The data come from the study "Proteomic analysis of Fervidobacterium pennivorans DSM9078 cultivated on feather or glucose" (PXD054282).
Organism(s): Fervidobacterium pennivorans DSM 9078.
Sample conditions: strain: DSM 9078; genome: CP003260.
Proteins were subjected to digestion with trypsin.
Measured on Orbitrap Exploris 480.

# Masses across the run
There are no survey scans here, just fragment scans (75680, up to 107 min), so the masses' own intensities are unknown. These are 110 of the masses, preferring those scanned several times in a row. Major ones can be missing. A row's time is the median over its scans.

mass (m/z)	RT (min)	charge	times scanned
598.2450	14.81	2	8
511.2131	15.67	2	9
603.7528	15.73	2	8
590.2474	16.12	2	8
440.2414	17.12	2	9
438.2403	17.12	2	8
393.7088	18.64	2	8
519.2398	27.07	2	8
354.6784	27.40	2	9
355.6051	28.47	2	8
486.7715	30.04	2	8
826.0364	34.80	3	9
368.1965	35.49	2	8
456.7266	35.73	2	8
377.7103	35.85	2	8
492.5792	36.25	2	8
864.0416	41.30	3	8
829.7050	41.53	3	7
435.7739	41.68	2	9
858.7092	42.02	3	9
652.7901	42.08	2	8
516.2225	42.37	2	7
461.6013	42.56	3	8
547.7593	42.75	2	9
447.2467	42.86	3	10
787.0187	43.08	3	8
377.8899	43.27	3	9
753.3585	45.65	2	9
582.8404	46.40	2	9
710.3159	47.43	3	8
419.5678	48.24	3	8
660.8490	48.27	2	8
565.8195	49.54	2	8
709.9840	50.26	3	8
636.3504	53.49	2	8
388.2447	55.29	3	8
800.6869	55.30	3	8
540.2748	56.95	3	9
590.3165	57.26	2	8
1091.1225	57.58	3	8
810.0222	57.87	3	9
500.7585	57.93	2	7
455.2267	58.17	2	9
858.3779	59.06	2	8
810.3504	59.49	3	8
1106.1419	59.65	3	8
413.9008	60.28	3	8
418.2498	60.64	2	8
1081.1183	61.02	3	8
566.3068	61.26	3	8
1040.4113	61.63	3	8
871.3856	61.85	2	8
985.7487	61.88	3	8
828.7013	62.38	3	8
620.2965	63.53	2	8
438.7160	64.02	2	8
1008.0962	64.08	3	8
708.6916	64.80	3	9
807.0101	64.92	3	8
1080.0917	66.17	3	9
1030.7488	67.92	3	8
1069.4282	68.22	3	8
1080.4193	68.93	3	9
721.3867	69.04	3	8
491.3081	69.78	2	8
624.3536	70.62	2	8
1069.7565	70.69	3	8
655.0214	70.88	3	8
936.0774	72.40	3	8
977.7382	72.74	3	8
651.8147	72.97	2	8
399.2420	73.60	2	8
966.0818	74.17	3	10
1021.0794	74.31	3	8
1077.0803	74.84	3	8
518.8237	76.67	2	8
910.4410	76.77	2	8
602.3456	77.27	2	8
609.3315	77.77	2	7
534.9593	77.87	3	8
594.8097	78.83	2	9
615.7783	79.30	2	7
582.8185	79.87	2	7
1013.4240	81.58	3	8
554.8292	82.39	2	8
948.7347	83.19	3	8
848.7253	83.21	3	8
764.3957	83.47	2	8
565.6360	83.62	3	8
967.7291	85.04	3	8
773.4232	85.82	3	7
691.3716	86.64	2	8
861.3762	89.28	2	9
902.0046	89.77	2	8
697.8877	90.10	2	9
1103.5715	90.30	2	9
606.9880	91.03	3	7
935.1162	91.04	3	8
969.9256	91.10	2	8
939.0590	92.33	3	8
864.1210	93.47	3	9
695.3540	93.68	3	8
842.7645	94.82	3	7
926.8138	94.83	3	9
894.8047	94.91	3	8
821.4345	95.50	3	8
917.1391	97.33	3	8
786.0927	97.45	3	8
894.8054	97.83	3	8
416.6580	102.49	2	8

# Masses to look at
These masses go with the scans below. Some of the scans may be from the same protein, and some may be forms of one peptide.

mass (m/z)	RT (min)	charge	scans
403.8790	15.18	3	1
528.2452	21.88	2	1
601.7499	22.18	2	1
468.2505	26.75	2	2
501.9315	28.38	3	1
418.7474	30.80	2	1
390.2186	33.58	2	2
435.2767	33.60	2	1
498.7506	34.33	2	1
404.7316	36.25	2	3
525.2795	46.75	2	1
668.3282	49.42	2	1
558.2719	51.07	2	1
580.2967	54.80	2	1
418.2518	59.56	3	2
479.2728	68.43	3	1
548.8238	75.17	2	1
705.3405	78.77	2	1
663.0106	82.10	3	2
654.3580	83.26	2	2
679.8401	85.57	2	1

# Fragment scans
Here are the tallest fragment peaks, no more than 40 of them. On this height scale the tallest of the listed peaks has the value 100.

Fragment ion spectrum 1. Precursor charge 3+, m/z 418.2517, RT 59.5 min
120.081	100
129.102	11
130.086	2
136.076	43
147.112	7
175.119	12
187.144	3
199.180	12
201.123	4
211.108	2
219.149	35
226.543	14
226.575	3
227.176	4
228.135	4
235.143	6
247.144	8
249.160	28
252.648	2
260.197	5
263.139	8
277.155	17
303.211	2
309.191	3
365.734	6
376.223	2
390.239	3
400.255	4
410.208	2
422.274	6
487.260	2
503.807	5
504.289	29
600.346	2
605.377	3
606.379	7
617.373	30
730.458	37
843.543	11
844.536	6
Fragment annotation: 120.081: immonium F, 136.076: immonium Y, 175.119: y1, 199.180: int. LL-CO, 201.123: int. IS, 219.149: a2, 227.176: int. LL, 235.143: int. VY-CO, 247.144: b2, 249.160: int. YL-CO, 252.648: y4 2+, 263.139: int. VY, 277.155: int. YL, 303.211: y2, 309.191: y5 2+, 365.734: y6 2+, 376.223: int. VYL, 390.239: int. YLL, 410.208: b3, 422.274: y7 2+, 487.260: y4-NH3, 503.807: y8 2+, 504.289: y4, 600.346: y5-NH3, 617.373: y5, 730.458: y6, 843.543: y7
Best candidate: FVYLLISNKR (99%)
From: ATP synthase subunit delta (atpH, H9UB88)

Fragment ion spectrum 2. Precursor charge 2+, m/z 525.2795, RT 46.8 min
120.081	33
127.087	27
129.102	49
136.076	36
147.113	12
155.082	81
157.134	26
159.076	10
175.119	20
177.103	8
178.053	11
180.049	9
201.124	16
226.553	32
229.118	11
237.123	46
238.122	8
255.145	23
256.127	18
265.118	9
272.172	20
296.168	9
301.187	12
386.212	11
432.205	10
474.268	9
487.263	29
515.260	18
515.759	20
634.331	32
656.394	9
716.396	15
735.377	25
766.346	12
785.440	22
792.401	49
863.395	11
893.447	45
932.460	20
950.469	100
Fragment annotation: 129.102: y1-H2O, 136.076: immonium Y, 147.113: y1, 237.123: a2, 265.118: b2, 301.187: y3, 656.394: y6, 785.440: y7
Best candidate: TYEEILGPK (98%)
From: DUF4340 domain-containing protein (Ferpe_0548, H9UAZ2)

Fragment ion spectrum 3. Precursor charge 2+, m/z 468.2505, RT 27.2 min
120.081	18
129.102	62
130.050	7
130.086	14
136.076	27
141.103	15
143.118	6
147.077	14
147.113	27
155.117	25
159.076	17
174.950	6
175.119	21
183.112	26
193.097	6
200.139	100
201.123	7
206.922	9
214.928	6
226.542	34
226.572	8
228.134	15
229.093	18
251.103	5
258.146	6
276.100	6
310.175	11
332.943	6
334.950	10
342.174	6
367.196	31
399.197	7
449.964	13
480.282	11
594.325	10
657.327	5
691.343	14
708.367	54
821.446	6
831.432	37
Fragment annotation: 129.102: y1-H2O, 130.086: y1-NH3, 136.076: immonium Y, 147.113: y1, 200.139: a2, 228.134: b2, 229.093: int. NN, 310.175: y2, 342.174: b3, 367.196: y3, 399.197: int. NNIG, 480.282: y4, 594.325: y5, 691.343: y6-NH3, 708.367: y6, 821.446: y7
Best candidate: NINNIGYK (99%)
From: GLUG domain-containing protein (Ferpe_1573, H9UDP4)

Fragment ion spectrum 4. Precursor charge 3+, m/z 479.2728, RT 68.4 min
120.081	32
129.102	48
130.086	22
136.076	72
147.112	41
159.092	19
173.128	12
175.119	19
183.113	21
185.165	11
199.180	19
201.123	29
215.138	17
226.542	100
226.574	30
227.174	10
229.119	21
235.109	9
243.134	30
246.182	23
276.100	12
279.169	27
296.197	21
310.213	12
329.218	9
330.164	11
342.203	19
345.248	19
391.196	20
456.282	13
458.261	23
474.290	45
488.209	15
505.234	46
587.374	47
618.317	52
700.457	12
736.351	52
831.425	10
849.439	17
Fragment annotation: 129.102: y1-H2O, 130.086: y1-NH3, 136.076: immonium Y, 147.112: y1, 173.128: y3 2+, 246.182: y2, 329.218: b3, 330.164: int. SIE, 342.203: int. DLI, 345.248: y3, 456.282: y4-H2O, 458.261: b4, 474.290: y4, 587.374: y5, 700.457: y6, 736.351: b6, 831.425: b7-H2O, 849.439: b7
Best candidate: KSIEYDLIEVVK (85%); KSIEYDLLEVVK (15%)
The sequence fits with Ile and with Leu.
From: DUF4340 domain-containing protein (Ferpe_0548, H9UAZ2)

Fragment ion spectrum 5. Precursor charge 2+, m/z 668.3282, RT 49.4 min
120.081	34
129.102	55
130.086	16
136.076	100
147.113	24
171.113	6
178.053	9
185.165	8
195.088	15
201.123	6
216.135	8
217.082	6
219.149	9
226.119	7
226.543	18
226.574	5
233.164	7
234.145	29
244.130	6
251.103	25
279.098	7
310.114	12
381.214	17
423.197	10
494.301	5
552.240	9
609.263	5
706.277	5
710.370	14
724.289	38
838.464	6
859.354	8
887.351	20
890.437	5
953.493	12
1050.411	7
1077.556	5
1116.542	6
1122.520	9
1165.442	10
Fragment annotation: 120.081: immonium F, 129.102: y1-H2O, 130.086: y1-NH3, 147.113: y1, 171.113: b2, 216.135: y2-H2O, 234.145: y2, 381.214: y3
Best candidate: LGDGGEVNNVFSK (75%); something unlisted (25%)
From: GLUG domain-containing protein (Ferpe_1573, H9UDP4), if the peptide is right
Probably mixed in: HGDLEGDYYDKSEIFSK, charge 3, m/z 668.31; its peaks: 195.088: b2, 310.114: b3, 423.197: b4, 552.240: b5, 609.263: b6, 710.370: y6, 724.289: b7, 838.464: y7, 887.351: b8, 953.493: y8, 1050.411: b9, 1165.442: b10

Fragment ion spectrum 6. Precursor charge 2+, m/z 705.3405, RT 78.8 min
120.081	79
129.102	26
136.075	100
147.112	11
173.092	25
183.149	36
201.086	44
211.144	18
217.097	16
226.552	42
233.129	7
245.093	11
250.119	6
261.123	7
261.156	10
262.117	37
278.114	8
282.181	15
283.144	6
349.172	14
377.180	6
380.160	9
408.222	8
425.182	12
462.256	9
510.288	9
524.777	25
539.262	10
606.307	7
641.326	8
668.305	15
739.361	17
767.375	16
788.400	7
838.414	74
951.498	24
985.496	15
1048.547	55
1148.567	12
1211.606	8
Fragment annotation: 120.081: immonium F, 129.102: y1-H2O, 136.075: immonium Y, 147.112: y1, 245.093: b2-NH3, 250.119: int. NY-CO, 262.117: b2, 278.114: int. NY, 349.172: y3, 377.180: int. VNY, 425.182: b3, 462.256: y4, 739.361: y6, 838.414: y7, 985.496: y8, 1148.567: y9
Best candidate: FNYFVNYISDK (99%)
From: GLUG domain-containing protein (Ferpe_1573, H9UDP4)

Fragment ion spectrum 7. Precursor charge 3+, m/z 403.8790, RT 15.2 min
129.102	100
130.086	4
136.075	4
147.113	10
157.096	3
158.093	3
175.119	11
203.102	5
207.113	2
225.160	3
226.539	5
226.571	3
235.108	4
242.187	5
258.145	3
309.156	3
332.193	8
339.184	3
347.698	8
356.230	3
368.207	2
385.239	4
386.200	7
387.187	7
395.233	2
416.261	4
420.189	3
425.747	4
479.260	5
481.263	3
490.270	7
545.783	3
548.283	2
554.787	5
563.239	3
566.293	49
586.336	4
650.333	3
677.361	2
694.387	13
Fragment annotation: 136.075: immonium Y, 158.093: y1-NH3, 175.119: y1, 203.102: a2, 425.747: y6 2+, 481.263: y7-H2O 2+, 490.270: y7 2+, 545.783: y8-H2O 2+, 554.787: y8 2+
Best candidate: TEEYKDRLR (90%)
From: ATP synthase subunit delta (atpH, H9UB88)

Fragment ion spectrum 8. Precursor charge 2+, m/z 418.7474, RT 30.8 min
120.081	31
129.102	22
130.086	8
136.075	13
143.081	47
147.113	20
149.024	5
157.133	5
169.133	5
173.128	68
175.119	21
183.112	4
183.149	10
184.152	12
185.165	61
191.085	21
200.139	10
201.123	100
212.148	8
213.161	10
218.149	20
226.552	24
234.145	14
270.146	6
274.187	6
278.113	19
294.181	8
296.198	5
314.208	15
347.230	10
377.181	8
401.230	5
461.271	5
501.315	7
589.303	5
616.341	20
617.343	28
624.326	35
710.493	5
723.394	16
Fragment annotation: 129.102: y1-H2O, 130.086: y1-NH3, 136.075: immonium Y, 147.113: y1, 185.165: a2, 213.161: b2, 234.145: y2, 347.230: y3, 377.181: int. VYN, 461.271: y4, 624.326: y5, 723.394: y6
Best candidate: IVYNISK (98%)
From: DUF4340 domain-containing protein (Ferpe_0548, H9UAZ2)

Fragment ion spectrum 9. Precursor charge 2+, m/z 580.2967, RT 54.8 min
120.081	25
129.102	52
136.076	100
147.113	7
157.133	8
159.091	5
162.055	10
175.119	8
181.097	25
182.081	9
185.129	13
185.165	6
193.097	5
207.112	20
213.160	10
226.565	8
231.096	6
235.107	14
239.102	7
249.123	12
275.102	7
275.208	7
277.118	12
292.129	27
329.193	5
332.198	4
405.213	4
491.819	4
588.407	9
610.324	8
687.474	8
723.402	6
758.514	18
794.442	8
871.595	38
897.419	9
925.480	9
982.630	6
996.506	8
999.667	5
Fragment annotation: 129.102: y1-H2O, 136.076: immonium Y, 147.113: y1, 207.112: a2, 235.107: b2, 610.324: y5, 723.402: y6, 794.442: y7, 925.480: y8, 996.506: y9
Best candidate: YAMALYNVSK (99%)
From: ATP synthase subunit delta (atpH, H9UB88)

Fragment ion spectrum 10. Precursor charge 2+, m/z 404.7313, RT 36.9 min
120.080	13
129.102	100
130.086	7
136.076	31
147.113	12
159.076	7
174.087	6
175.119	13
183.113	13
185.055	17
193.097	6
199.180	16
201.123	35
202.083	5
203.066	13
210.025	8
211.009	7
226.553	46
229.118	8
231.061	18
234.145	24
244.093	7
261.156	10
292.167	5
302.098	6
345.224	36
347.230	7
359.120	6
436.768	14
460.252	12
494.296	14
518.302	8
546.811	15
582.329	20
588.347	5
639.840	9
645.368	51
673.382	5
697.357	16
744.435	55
Fragment annotation: 120.080: immonium F, 129.102: y1-H2O, 130.086: y1-NH3, 147.113: y1, 174.087: a2, 185.055: b2-NH3, 202.083: b2, 234.145: y2, 347.230: y3, 494.296: y4
Best candidate: NSIFISK (90%)
From: DUF4340 domain-containing protein (Ferpe_0548, H9UAZ2)

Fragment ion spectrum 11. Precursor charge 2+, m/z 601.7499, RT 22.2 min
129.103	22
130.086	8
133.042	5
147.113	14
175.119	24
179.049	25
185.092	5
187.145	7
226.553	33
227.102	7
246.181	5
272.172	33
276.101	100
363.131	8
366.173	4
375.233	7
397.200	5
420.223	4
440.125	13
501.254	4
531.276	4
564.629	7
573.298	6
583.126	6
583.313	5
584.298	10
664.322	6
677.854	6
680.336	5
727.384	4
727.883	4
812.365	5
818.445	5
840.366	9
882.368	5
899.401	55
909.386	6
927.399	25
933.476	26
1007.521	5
Fragment annotation: none
Best candidate: unidentified

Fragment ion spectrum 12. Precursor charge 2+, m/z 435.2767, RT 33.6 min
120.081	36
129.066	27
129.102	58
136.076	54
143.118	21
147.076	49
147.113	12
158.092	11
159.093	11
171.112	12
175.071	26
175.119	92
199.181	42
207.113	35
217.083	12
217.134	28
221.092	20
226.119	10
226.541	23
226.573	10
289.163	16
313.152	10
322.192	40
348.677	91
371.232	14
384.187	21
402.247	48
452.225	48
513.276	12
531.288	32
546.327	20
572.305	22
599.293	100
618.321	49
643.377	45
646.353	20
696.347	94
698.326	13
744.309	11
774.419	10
Fragment annotation: 129.102: y1-H2O, 147.113: y1, 199.181: a2, 322.192: y6 2+, 371.232: y3-NH3, 546.327: y5, 643.377: y6
Best candidate: ILPTGQIK (70%); something unlisted (30%)
From: GLUG domain-containing protein (Ferpe_1573, H9UDP4), if the peptide is right
Probably mixed in: NSKIEISELNR, charge 3, m/z 434.91; its peaks: 175.119: y1, 289.163: y2, 402.247: y3, 531.288: y4, 572.305: b5, 618.321: y5

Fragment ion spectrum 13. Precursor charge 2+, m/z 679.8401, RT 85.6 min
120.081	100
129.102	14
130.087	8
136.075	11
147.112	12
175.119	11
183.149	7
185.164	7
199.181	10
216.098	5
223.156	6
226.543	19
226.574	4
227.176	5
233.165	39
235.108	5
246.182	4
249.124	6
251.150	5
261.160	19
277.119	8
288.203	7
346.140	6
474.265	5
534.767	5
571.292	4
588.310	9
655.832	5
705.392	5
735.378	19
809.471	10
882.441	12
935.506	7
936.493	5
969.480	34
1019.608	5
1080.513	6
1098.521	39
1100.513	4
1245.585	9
Fragment annotation: 120.081: immonium F, 175.119: y1, 233.165: a2, 235.108: int. SF, 249.124: int. FE-CO, 261.160: b2, 277.119: int. FE, 288.203: y2, 474.265: y4, 588.310: y5, 735.378: y6, 882.441: y7, 969.480: y8, 1080.513: y9-H2O, 1098.521: y9, 1245.585: y10
Best candidate: IFESFFNGEIR (99%)
From: GLUG domain-containing protein (Ferpe_1573, H9UDP4)

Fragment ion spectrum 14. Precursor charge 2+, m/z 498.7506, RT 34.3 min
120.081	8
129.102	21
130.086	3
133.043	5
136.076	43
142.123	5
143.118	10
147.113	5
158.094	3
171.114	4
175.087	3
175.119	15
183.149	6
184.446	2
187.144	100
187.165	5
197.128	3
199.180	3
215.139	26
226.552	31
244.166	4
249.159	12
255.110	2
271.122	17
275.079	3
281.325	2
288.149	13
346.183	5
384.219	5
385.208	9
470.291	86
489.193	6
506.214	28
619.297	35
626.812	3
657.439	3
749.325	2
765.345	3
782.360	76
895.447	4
Fragment annotation: 133.043: immonium C(cam), 136.076: immonium Y, 158.094: y1-NH3, 175.119: y1, 187.144: a2, 197.128: b2-H2O, 215.139: b2, 275.079: int. C(+57.02)N, 346.183: y3, 506.214: y4, 619.297: y5, 782.360: y6, 895.447: y7
Best candidate: TLYLC(+57.02)NGR (99%)
From: Pentulose/hexulose kinase (Ferpe_0134, H9U9U6)

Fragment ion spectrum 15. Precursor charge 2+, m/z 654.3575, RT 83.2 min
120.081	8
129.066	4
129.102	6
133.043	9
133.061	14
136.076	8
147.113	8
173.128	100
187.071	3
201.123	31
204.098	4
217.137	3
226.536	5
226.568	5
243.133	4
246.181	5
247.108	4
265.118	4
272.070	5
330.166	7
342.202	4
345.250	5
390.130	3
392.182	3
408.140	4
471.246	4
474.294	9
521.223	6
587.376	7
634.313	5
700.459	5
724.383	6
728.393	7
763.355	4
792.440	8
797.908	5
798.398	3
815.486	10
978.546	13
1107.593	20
Relative to scan 4, this peptide measures about 128.10 Da lighter. Recurring here: that scan's y1, y2, y3, y4, y5 and y6. Moved by the same mass: scan 4's b3 to 201.123 (b2 here), b4 to 330.166 (b3 here).
Fragment annotation: 129.102: y1-H2O, 136.076: immonium Y, 147.113: y1, 173.128: a2, 201.123: b2, 243.133: int. IE, 246.181: y2, 330.166: b3, 342.202: int. DLI, 345.250: y3, 390.130: int. EYD-H2O, 392.182: int. YDL, 408.140: int. EYD, 471.246: int. DLIE, 474.294: y4, 521.223: int. IEYD, 587.376: y5, 700.459: y6, 815.486: y7, 978.546: y8, 1107.593: y9
Best candidate: SIEYDLIEVVK (85%); SIEYDLLEVVK (15%)
The sequence fits with Ile and with Leu.
From: DUF4340 domain-containing protein (Ferpe_0548, H9UAZ2)

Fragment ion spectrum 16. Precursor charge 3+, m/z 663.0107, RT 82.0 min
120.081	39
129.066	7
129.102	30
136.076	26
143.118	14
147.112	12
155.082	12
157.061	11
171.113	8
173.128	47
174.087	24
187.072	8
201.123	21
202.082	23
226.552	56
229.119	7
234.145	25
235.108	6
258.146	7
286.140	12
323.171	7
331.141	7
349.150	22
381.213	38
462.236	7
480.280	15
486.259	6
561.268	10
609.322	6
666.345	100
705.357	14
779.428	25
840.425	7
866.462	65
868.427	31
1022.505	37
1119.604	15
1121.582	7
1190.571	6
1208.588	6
Fragment annotation: 120.081: immonium F, 129.102: y1-H2O, 136.076: immonium Y, 143.118: int. IG-CO, 147.112: y1, 155.082: int. PG, 171.113: int. IG, 173.128: int. SI-CO, 174.087: a2, 187.072: int. GE, 201.123: int. SI, 202.082: b2, 229.119: int. EV, 234.145: y2, 235.108: int. SF, 258.146: int. SIG, 286.140: int. GEV, 331.141: b3-H2O, 349.150: b3, 381.213: y3, 462.236: b4, 480.280: y4, 609.322: y5, 666.345: y6, 705.357: b6, 779.428: y7, 840.425: a7, 866.462: y8, 868.427: b7, 1022.505: b9, 1119.604: y11, 1190.571: b11-H2O, 1208.588: b11
Best candidate: NSFLKDYPGVSIGEVFSK (99%)
From: DUF4340 domain-containing protein (Ferpe_0548, H9UAZ2)

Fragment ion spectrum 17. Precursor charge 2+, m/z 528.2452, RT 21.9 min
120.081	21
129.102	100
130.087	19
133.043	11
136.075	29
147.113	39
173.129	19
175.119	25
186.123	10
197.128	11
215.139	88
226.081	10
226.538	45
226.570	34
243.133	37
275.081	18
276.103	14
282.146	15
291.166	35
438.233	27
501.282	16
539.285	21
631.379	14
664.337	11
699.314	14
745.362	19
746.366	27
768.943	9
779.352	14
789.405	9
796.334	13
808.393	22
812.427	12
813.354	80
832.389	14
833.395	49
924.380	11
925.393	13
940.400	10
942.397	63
Fragment annotation: 120.081: immonium F, 129.102: y1-H2O, 130.087: y1-NH3, 133.043: immonium C(cam), 147.113: y1, 186.123: y2-H2O, 215.139: a2, 243.133: b2, 275.081: int. NC(+57.02), 291.166: y3, 438.233: y4, 539.285: y5, 699.314: y6, 796.334: y7-NH3, 813.354: y7, 924.380: y8-H2O, 942.397: y8
Best candidate: IENC(+57.02)TFSGK (99%)
From: GLUG domain-containing protein (Ferpe_1573, H9UDP4)

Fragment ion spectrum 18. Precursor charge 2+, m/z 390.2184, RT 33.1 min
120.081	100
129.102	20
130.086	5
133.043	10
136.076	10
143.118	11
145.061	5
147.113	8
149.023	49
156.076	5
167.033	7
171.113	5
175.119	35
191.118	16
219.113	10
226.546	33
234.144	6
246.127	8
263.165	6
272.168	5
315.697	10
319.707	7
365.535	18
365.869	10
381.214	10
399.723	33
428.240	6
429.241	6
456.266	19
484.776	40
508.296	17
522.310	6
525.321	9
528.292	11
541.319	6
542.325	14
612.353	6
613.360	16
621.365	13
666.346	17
Against scan 16, the neutral mass is about 1207.59 Da lighter. Recurring here: scan 16's y1, y2, y3 and y6.
Fragment annotation: 120.081: immonium F, 129.102: y1-H2O, 130.086: y1-NH3, 143.118: a2, 147.113: y1, 171.113: b2, 234.144: y2, 381.214: y3, 666.346: y6
Best candidate: IGEVFSK (75%); something unlisted (25%)
From: DUF4340 domain-containing protein (Ferpe_0548, H9UAZ2), if the peptide is right

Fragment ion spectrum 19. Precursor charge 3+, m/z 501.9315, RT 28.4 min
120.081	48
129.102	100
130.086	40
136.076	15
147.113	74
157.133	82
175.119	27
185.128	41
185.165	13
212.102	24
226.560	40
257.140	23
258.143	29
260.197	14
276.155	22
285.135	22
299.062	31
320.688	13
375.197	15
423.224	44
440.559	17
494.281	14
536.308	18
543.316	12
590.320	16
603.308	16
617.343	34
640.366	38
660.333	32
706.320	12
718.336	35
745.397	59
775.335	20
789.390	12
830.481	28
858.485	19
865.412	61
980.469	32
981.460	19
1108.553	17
Fragment annotation: 120.081: immonium F, 129.102: y1-H2O, 130.086: y1-NH3, 147.113: y1, 157.133: a2, 185.128: b2, 212.102: int. PN, 258.143: y2-H2O, 276.155: y2, 423.224: y3, 440.559: y12 3+, 536.308: y4, 590.320: y5-NH3, 660.333: y12 2+, 980.469: y9, 1108.553: y10
Best candidate: IAPNKDGNSAIFEK (99%)
From: GLUG domain-containing protein (Ferpe_1573, H9UDP4)

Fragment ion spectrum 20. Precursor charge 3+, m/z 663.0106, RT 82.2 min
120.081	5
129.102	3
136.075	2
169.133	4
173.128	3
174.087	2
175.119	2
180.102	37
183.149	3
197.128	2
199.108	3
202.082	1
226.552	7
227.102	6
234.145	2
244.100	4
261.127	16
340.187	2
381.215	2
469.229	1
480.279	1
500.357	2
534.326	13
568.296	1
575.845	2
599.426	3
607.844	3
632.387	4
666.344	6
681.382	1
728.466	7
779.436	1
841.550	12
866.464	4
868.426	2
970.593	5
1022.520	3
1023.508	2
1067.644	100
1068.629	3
Same precursor as scan 16 and at about the same time. Shared peaks include that scan's b2, b7, y2, y3, y4, y6, y7 and y8.
Fragment annotation: 120.081: immonium F, 129.102: y1-H2O, 136.075: immonium Y, 174.087: a2, 202.082: b2, 234.145: y2, 381.215: y3, 480.279: y4, 666.344: y6, 779.436: y7, 866.464: y8, 868.426: b7
Best candidate: NSFLKDYPGVSIGEVFSK (90%)
From: DUF4340 domain-containing protein (Ferpe_0548, H9UAZ2)

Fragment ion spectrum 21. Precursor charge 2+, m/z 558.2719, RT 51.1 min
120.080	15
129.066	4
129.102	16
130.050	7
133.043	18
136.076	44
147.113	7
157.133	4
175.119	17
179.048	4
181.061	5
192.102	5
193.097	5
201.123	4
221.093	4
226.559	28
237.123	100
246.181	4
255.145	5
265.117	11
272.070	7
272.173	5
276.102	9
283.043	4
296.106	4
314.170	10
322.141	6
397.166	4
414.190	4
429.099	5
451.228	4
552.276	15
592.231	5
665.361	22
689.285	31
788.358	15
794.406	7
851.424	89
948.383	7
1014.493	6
Fragment annotation: 120.080: immonium F, 136.076: immonium Y, 175.119: y1, 193.097: int. YG-CO, 221.093: int. YG, 237.123: a2, 265.117: b2, 322.141: b3, 451.228: y3, 552.276: y4, 665.361: y5, 794.406: y6, 851.424: y7, 1014.493: y8
Best candidate: TYGEITFER (99%)
From: GLUG domain-containing protein (Ferpe_1573, H9UDP4)

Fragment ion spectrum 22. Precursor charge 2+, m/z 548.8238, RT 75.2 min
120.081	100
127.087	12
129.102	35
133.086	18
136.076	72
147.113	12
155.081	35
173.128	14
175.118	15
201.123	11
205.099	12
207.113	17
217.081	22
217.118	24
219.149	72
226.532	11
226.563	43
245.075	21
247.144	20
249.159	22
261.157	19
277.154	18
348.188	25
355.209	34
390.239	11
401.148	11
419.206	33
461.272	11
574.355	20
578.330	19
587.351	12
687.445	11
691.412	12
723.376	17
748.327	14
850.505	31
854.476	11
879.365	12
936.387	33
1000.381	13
Compared with scan 1, the neutral mass is about 156.10 Da lighter. Shared peaks include that scan's b2. Moved by the same mass: scan 1's y2 to 147.113 (y1 here), y4 to 348.188 (y3 here), y5 to 461.272 (y4 here), y6 to 574.355 (y5 here), y7 to 687.445 (y6 here).
Fragment annotation: 120.081: immonium F, 129.102: y1-H2O, 136.076: immonium Y, 147.113: y1, 173.128: int. IS-CO, 201.123: int. IS, 219.149: a2, 247.144: b2, 249.159: int. YL-CO, 261.157: y2, 277.154: int. YL, 348.188: y3, 390.239: int. YLL, 461.272: y4, 574.355: y5, 687.445: y6, 850.505: y7
Best candidate: FVYLLISNK (99%)
From: ATP synthase subunit delta (atpH, H9UB88)

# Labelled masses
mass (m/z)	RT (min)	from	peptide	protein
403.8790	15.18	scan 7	TEEYKDRLR	atpH
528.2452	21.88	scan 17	IENC(+57.02)TFSGK	GLUG domain-containing protein (H9UDP4)
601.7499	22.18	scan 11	unknown	-
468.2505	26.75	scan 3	NINNIGYK	GLUG domain-containing protein (H9UDP4)
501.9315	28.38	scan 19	IAPNKDGNSAIFEK	GLUG domain-containing protein (H9UDP4)
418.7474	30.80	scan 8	IVYNISK	DUF4340 domain-containing protein (H9UAZ2)
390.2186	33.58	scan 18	IGEVFSK (uncertain)	DUF4340 domain-containing protein (H9UAZ2), if the peptide is right
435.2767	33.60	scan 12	ILPTGQIK (uncertain)	GLUG domain-containing protein (H9UDP4), if the peptide is right
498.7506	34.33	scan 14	TLYLC(+57.02)NGR	Pentulose/hexulose kinase (H9U9U6)
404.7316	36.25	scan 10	NSIFISK	DUF4340 domain-containing protein (H9UAZ2)
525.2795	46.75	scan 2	TYEEILGPK	DUF4340 domain-containing protein (H9UAZ2)
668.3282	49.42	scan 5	LGDGGEVNNVFSK (uncertain)	GLUG domain-containing protein (H9UDP4), if the peptide is right
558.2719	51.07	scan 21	TYGEITFER	GLUG domain-containing protein (H9UDP4)
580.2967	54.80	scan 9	YAMALYNVSK	atpH
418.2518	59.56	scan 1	FVYLLISNKR	atpH
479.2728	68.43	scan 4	KSIEYDLIEVVK	DUF4340 domain-containing protein (H9UAZ2)
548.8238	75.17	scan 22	FVYLLISNK	atpH
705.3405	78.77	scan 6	FNYFVNYISDK	GLUG domain-containing protein (H9UDP4)
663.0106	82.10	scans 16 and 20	NSFLKDYPGVSIGEVFSK	DUF4340 domain-containing protein (H9UAZ2)
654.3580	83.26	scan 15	SIEYDLIEVVK	DUF4340 domain-containing protein (H9UAZ2)
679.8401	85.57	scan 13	IFESFFNGEIR	GLUG domain-containing protein (H9UDP4)

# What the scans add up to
- Scans 1, 7, 9 and 22: 4 peptides of ATP synthase subunit delta (atpH, H9UB88). These scans cover residues 10-19, 24-32 and 77-86 of its 181 residues.
- Scans 2, 4, 8, 10, 15, 16 and 20: 6 peptides of DUF4340 domain-containing protein (Ferpe_0548, H9UAZ2). These scans cover residues 173-179, 213-242 and 523-538 of its 629 residues. Scan 18 may belong here too.
- Scans 3, 6, 13, 17, 19 and 21: 6 peptides of GLUG domain-containing protein (Ferpe_1573, H9UDP4). These scans cover residues 94-107, 188-196, 228-236, 337-347, 376-383 and 406-416 of its 472 residues. Scans 5 and 12 may belong here too.